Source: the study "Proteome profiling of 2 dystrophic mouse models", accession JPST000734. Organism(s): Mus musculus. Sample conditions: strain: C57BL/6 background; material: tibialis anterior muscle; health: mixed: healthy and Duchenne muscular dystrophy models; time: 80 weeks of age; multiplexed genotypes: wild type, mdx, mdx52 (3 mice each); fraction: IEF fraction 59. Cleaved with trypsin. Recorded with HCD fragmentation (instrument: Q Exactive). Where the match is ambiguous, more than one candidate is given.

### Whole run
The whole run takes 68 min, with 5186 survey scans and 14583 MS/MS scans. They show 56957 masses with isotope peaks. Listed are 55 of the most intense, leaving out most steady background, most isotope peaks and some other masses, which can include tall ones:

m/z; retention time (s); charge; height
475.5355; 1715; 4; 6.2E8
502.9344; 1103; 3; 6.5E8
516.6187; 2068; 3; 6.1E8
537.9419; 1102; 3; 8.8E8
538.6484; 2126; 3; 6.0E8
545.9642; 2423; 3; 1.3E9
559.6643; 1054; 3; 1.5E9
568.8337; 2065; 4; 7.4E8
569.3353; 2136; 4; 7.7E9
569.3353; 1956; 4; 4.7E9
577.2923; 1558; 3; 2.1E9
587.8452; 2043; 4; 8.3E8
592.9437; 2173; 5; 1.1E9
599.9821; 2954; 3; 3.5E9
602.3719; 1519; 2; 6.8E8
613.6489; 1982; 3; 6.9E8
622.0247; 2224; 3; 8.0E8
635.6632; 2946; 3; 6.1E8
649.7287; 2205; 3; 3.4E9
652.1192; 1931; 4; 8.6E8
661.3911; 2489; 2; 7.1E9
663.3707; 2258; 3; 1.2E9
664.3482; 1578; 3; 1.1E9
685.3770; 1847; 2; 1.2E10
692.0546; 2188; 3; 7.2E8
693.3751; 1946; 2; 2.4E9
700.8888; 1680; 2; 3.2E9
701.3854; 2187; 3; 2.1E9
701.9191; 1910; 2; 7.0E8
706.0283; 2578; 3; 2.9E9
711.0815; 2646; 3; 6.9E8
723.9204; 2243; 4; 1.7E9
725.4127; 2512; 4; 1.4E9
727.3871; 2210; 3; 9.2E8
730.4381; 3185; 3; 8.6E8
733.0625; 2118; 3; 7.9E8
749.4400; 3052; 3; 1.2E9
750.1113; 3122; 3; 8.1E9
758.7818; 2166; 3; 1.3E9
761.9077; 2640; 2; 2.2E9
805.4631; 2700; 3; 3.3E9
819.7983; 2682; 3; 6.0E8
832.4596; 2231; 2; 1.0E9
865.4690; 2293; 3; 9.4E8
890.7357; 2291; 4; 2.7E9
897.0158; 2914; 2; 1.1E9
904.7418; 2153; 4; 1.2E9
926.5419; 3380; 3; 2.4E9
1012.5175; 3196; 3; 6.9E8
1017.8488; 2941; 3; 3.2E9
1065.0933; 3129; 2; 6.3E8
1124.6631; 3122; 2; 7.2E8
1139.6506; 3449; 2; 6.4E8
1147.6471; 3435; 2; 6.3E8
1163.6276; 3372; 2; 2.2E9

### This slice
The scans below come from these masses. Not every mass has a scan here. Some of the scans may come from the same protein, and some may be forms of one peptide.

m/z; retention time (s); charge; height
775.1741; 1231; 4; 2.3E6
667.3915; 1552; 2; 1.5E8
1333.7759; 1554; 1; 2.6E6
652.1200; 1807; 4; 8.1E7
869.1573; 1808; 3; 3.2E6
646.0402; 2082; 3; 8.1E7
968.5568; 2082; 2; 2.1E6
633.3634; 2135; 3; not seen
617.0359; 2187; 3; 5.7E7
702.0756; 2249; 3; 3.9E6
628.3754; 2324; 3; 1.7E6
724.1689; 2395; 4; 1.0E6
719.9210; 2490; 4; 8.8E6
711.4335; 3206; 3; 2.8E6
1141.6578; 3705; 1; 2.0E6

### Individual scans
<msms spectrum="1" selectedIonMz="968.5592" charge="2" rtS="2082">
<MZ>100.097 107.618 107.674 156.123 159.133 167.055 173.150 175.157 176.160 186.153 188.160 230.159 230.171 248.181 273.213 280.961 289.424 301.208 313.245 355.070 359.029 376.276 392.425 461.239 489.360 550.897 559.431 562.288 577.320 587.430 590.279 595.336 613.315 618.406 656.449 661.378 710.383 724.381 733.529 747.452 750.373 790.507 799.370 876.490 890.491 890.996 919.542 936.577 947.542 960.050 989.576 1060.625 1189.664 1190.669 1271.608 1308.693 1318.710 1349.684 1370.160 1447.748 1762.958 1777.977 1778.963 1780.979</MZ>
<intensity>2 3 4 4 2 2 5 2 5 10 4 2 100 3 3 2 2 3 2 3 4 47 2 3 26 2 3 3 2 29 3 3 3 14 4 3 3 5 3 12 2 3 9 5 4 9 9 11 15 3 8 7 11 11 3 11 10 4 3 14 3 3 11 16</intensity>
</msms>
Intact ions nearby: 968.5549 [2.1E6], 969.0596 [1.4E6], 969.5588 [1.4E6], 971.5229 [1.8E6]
ID: [TMT6plex]-K[TMT6plex]C[Carbamidomethyl]AELEEELK[TMT6plex], very high
Peaks accounted for:
ion	m/z
whole tag	230.171
y1	376.276
y2	489.360
a1	559.431
b1	587.430
b6(2+)	595.336
y3	618.406
b8(2+)	724.381
b2	747.452
a3	790.507
y5	876.490
a4	919.542
b4	947.542
precursor-17(2+)	960.050
y6	989.576
b5	1060.625
b6	1189.664
b6 M+1	1190.669
b7	1318.710
y9	1349.684
b8	1447.748

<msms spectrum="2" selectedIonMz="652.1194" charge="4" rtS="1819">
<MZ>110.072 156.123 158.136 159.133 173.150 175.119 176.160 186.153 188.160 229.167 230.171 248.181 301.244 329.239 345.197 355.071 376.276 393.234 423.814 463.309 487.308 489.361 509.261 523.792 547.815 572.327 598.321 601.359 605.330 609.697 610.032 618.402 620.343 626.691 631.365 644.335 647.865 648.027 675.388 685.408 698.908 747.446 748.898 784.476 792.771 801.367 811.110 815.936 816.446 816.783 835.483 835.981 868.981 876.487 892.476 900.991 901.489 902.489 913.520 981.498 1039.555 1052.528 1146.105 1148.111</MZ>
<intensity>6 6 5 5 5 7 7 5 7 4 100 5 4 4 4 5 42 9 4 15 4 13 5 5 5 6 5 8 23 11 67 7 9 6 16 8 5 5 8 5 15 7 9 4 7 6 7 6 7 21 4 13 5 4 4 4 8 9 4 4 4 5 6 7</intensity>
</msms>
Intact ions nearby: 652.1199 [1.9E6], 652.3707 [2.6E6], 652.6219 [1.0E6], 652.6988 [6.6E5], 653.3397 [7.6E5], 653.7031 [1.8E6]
ID: [TMT6plex]-YSQK[TMT6plex]EDK[TMT6plex]YEEEIK[TMT6plex], very high
Peaks accounted for:
ion	m/z
whole tag	230.171
y1	376.276
b1	393.234
y2	489.361
b5(2+)	547.815
b6(2+)	605.330
y3	618.402
b9(3+)	620.343
precursor-17(4+)	647.865
y7(2+)	698.908
y4	747.446
y5	876.487
y6	1039.555

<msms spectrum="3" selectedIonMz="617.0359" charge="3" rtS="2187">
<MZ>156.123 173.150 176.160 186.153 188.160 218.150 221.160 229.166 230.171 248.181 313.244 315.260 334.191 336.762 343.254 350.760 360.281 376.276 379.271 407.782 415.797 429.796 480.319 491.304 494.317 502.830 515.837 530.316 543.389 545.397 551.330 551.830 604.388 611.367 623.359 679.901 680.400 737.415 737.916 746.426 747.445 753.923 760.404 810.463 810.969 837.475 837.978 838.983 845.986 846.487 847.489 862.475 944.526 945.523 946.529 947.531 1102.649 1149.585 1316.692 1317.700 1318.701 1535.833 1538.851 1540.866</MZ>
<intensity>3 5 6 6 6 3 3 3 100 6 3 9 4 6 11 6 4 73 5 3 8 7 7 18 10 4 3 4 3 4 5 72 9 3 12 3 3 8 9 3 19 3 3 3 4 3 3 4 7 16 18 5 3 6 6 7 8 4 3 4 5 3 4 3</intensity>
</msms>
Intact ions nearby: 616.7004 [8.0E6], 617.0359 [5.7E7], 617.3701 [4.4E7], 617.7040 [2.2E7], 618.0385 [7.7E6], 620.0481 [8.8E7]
ID: [TMT6plex]-LK[TMT6plex]GTEDE[Methyl]LDK[TMT6plex], high
Peaks accounted for:
ion	m/z
whole tag	230.171
a1	315.260
b1	343.254
b2(2+)	350.760
y1	376.276
b3(2+)	379.271
b4(2+)	429.796
y2	491.304
b5(2+)	494.317
b6(2+)	551.830
y3	604.388
b7(2+)	623.359
b8(2+)	679.901
b8(2+) M+1	680.400
b9(2+)	737.415
b9(2+) M+1	737.916
y4	747.445
y9(2+)	753.923
y5	862.475
b6	1102.649
y8	1149.585

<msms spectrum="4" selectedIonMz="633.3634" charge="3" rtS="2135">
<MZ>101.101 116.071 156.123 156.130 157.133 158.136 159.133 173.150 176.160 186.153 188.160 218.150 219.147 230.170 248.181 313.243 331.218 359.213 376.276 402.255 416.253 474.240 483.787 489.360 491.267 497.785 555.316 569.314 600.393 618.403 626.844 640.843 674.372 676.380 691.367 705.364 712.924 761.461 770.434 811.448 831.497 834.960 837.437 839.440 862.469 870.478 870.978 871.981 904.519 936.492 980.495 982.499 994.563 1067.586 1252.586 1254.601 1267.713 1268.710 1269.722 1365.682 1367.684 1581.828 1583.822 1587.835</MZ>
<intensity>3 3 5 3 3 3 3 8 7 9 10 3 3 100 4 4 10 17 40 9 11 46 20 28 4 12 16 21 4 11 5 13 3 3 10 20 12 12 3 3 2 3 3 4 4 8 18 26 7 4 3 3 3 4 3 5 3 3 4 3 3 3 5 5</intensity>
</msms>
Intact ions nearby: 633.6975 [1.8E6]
Compared with scan 2, the neutral mass is about 707.38 Da lighter. Shared peaks include scan 2's y1, y2 and y3.
ID: [TMT6plex]-EDK[TMT6plex]YE[Methyl]E[Methyl]EIK[TMT6plex], high
Peaks accounted for:
ion	m/z
whole tag	230.170
a1	331.218
b1	359.213
y1	376.276
b3(2+)	416.253
b2	474.240
y2	489.360
b4(2+)	497.785
b5(2+)	569.314
y3-18	600.393
y3	618.403
b6(2+)	640.843
b7(2+)	705.364
y7(2+)	712.924
y4	761.461
y8(2+)	770.434
b3	831.497
y5	904.519
b4	994.563
y6	1067.586

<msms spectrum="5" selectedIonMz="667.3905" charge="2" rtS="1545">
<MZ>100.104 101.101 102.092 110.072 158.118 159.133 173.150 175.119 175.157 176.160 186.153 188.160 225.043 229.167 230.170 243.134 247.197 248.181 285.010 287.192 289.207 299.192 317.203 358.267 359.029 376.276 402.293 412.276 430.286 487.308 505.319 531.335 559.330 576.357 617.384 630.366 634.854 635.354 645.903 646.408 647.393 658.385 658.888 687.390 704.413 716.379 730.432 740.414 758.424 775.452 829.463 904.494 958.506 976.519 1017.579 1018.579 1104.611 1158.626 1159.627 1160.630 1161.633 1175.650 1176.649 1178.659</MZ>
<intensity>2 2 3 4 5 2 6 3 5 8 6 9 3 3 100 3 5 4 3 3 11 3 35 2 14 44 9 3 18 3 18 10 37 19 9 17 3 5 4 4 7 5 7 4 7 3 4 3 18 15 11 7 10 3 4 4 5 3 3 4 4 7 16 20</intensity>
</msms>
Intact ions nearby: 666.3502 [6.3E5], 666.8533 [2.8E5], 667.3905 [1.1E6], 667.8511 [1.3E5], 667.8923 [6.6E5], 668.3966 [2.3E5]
ID: [TMT6plex]-SLEAQAEK[TMT6plex], very high
Peaks accounted for:
ion	m/z
whole tag	230.170
LE internal	243.134
a1	289.207
b1	317.203
y1-18	358.267
y1	376.276
a2	402.293
b2-18	412.276
b2	430.286
y2-18	487.308
y2	505.319
a3	531.335
b3	559.330
y3	576.357
b4	630.366
precursor-18(2+)	658.385
precursor-18(2+) M+1	658.888
y4-17	687.390
y4	704.413
a5	730.432
b5-18	740.414
b5	758.424
y5	775.452
b6	829.463
y6	904.494
b7	958.506
y7	1017.579
y7 M+1	1018.579

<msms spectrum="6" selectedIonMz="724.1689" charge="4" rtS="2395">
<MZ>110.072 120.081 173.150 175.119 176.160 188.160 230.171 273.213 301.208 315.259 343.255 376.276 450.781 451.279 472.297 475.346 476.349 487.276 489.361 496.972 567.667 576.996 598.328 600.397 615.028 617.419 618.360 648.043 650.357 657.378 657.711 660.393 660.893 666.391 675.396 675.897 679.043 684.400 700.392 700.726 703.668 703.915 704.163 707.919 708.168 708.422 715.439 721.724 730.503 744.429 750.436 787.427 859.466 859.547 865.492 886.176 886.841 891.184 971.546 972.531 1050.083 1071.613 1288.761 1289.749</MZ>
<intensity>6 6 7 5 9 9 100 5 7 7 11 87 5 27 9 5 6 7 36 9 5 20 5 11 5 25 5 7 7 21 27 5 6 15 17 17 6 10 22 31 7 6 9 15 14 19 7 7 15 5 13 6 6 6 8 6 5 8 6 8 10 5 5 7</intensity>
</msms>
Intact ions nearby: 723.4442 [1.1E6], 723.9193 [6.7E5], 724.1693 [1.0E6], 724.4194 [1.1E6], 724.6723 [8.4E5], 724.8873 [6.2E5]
ID: [TMT6plex]-AQK[TMT6plex]DEEK[TMT6plex]M[Oxidation]EIQEIQLK[TMT6plex] at M+1, high
Peaks accounted for:
ion	m/z
whole tag	230.171
a1	273.213
b1	301.208
y1	376.276
b4(2+)	451.279
y2	489.361
b9(3+)	598.328
y3-17	600.397
y3	617.419
precursor-64(4+)	707.919
precursor-64(4+) M+1	708.168
precursor-64(4+) M+2	708.422
b12(3+)	721.724
y4	730.503
b7-17(2+)	750.436
y5	859.547

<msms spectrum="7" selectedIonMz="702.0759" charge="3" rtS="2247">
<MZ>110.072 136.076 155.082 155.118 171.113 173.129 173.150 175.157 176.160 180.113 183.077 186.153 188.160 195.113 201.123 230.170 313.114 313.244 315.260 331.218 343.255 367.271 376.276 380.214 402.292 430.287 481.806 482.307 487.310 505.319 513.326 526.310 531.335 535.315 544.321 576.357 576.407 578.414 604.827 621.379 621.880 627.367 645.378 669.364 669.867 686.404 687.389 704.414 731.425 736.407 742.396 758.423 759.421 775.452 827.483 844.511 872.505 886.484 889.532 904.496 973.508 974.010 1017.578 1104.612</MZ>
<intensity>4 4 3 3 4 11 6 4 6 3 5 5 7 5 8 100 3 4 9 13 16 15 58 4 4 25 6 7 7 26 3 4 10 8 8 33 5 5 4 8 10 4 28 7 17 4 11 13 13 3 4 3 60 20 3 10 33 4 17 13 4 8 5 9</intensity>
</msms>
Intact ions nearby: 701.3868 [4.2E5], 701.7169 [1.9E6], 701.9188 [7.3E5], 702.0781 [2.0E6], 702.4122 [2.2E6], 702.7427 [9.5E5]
Relative to scan 5, the neutral mass is about 770.44 Da heavier. The peaks in common include that scan's y1, y2, y3, y4, y5, y6 and y7.
ID: TVTNNLK[TMT6plex]SLEAQAEK[TMT6plex], very high
Peaks accounted for:
ion	m/z
a2	173.129
b2	201.123
whole tag	230.170
y1	376.276
y2-18	487.310
y2	505.319
b8-18(2+)	535.315
b8(2+)	544.321
y3	576.357
y4-18	686.404
y4-17	687.389
y4	704.414
y5-17	758.423
y5	775.452
y6-18	886.484
y6	904.496
y7	1017.578
y8	1104.612

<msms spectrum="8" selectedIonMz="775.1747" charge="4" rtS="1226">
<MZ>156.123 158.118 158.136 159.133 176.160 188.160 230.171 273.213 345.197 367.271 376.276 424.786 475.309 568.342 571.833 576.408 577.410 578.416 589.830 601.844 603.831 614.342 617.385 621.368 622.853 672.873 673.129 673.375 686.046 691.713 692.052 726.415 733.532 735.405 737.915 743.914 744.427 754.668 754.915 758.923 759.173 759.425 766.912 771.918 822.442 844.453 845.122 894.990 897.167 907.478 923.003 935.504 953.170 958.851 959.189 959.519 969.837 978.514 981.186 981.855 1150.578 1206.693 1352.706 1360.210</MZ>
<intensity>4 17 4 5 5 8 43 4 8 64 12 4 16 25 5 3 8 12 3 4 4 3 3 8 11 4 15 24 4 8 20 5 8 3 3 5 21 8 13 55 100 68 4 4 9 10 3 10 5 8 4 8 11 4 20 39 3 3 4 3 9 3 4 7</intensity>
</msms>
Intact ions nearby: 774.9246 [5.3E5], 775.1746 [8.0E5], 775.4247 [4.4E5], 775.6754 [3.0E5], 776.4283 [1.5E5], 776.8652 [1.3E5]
ID: [TMT6plex]-DK[TMT6plex]EEQRPSNEVTM[Oxidation]ETDK[TMT6plex]K[TMT6plex] at M+1, high
Peaks accounted for:
ion	m/z
whole tag	230.171
b1	345.197
y2(2+)	367.271
y1	376.276
y3(2+)	424.786
y4(2+)	475.309
b6-17(2+)	614.342
b6(2+)	622.853
y2	733.532
precursor-64(4+)	758.923
precursor-64(4+) M+1	759.173
precursor-64(4+) M+2	759.425
b9(2+)	771.918

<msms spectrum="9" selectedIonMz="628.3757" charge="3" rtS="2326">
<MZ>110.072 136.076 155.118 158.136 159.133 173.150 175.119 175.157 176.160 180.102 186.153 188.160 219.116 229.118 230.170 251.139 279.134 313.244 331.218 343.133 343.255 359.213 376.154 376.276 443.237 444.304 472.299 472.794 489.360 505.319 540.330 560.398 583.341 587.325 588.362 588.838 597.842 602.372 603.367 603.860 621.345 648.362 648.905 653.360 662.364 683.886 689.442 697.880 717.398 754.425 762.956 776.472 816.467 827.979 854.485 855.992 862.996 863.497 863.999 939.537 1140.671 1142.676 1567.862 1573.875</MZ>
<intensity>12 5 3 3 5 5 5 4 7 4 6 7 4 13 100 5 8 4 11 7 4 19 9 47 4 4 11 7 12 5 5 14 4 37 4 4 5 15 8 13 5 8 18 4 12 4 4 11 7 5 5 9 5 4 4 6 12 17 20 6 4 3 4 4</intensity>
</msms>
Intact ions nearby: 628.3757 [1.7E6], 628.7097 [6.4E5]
ID: [TMT6plex]-ELDK[TMT6plex]YSEALK[TMT6plex], very high
Peaks accounted for:
ion	m/z
imm(Y)	136.076
whole tag	230.170
a1	331.218
b1	359.213
y1	376.276
a2	444.304
b2	472.299
b4(2+)	472.794
y2	489.360
y3	560.398
b3	587.325
b6-18(2+)	588.838
b6(2+)	597.842
y7(2+)	648.905
b7-18(2+)	653.360
b7(2+)	662.364
y4	689.442
b8(2+)	697.880
b9(2+)	754.425
y9(2+)	762.956
y5	776.472
y6	939.537

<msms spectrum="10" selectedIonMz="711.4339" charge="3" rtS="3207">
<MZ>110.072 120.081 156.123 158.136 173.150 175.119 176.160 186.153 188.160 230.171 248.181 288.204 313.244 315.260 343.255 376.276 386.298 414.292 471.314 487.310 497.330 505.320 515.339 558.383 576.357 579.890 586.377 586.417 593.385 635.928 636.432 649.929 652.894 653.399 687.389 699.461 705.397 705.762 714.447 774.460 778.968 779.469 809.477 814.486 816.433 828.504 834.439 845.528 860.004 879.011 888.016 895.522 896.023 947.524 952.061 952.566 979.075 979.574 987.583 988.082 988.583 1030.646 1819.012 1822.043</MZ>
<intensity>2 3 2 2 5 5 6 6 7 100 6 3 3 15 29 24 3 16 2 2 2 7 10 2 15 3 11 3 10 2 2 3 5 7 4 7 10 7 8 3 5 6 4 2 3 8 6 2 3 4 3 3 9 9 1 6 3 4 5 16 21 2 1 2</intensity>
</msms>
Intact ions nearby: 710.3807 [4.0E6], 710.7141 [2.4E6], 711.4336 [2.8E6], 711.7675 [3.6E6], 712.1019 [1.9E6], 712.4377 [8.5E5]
ID: [TMT6plex]-LATALQ[Deamidated]K[TMT6plex]LEEAEK[TMT6plex], very high
Peaks accounted for:
ion	m/z
whole tag	230.171
a1	315.260
b1	343.255
y1	376.276
a2	386.298
b2	414.292
y2-18	487.310
b3-18	497.330
y2	505.320
b3	515.339
a4	558.383
y3	576.357
b4	586.377
b7(2+)	593.385
b8(2+)	649.929
y7(2+)	652.894
y7(2+) M+1	653.399
y4-18	687.389
b5	699.461
y4	705.397
precursor-17(3+)	705.762
b9(2+)	714.447
b10(2+)	778.968
b10(2+) M+1	779.469
y10(2+)	809.477
b11(2+)	814.486
y5-18	816.433
b6	828.504
y5	834.439
y11(2+)	860.004
b12(2+)	879.011
y12(2+)	895.522
y6	947.524

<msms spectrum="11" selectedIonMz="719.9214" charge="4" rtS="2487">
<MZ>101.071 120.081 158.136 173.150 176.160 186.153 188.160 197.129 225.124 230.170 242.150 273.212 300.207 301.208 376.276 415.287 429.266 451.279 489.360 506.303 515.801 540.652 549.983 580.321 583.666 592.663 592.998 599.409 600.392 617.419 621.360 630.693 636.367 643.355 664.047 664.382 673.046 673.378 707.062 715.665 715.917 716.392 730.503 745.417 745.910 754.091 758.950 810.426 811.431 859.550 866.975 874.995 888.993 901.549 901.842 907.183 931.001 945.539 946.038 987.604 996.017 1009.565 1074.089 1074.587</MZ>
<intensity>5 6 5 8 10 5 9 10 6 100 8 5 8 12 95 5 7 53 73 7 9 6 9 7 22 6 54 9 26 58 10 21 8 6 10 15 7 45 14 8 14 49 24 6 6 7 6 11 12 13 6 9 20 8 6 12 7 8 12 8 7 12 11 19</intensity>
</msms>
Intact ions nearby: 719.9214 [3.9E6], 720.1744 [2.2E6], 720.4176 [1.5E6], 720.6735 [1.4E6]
ID: [TMT6plex]-AQK[TMT6plex]DEEK[TMT6plex]MEIQEIQLK[TMT6plex], very high
Peaks accounted for:
ion	m/z
imm(Q)	101.071
whole tag	230.170
IQ internal	242.150
a1	273.212
b1	301.208
y1	376.276
b2	429.266
b4(2+)	451.279
y2	489.360
b7(3+)	506.303
b5(2+)	515.801
b8(3+)	549.983
b6(2+)	580.321
b9(3+)	592.998
y3-18	599.409
y3-17	600.392
y3	617.419
b10(3+)	630.693
b11(3+)	673.378
precursor-17(4+)	715.665
precursor-17(4+) M+1	715.917
b12(3+)	716.392
y4	730.503
b13(3+)	754.091
b7(2+)	758.950
y5	859.550
b9(2+)	888.993
b4	901.549
b10(2+)	945.539
b10(2+) M+1	946.038
y6	987.604
b11(2+)	1009.565
b12(2+)	1074.089
b12(2+) M+1	1074.587

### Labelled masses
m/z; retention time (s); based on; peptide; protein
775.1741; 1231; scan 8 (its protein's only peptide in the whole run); [TMT6plex]-DK[TMT6plex]EEQRPSNEVTM[Oxidation]ETDK[TMT6plex]K[TMT6plex] at M+1; Fam114a2 (rests on one peptide)
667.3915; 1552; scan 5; [TMT6plex]-SLEAQAEK[TMT6plex]; Tpm1 (or a close relative)
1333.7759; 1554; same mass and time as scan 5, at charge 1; [TMT6plex]-SLEAQAEK[TMT6plex]; Tpm1 (or a close relative)
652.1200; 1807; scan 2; [TMT6plex]-YSQK[TMT6plex]EDK[TMT6plex]YEEEIK[TMT6plex]; Tpm1 (or a close relative)
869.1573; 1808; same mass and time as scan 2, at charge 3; [TMT6plex]-YSQK[TMT6plex]EDK[TMT6plex]YEEEIK[TMT6plex]; Tpm1 (or a close relative)
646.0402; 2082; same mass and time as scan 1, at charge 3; [TMT6plex]-K[TMT6plex]C[Carbamidomethyl]AELEEELK[TMT6plex]; Tpm1
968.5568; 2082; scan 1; [TMT6plex]-K[TMT6plex]C[Carbamidomethyl]AELEEELK[TMT6plex]; Tpm1
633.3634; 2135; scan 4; [TMT6plex]-EDK[TMT6plex]YE[Methyl]E[Methyl]EIK[TMT6plex]; Tpm1 (or a close relative)
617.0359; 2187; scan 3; [TMT6plex]-LK[TMT6plex]GTEDE[Methyl]LDK[TMT6plex]; Tpm1 (or a close relative)
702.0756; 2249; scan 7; TVTNNLK[TMT6plex]SLEAQAEK[TMT6plex]; Tpm1
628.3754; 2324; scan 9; [TMT6plex]-ELDK[TMT6plex]YSEALK[TMT6plex]; Tpm1 (or a close relative)
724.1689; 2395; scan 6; [TMT6plex]-AQK[TMT6plex]DEEK[TMT6plex]M[Oxidation]EIQEIQLK[TMT6plex] at M+1; Tpm1
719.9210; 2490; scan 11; [TMT6plex]-AQK[TMT6plex]DEEK[TMT6plex]MEIQEIQLK[TMT6plex]; Tpm1
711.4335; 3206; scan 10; [TMT6plex]-LATALQ[Deamidated]K[TMT6plex]LEEAEK[TMT6plex]; Tpm1 (or a close relative)
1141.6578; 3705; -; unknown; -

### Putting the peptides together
- Scans 1, 2, 3, 4, 5, 6, 7, 9, 10 and 11: 9 peptides of Tropomyosin alpha-1 chain (Tpm1, P58771). These scans cover residues 50-65, 106-118, 134-149 and 189-226 of its 284 residues. 6 of the peptides could also come from a close relative.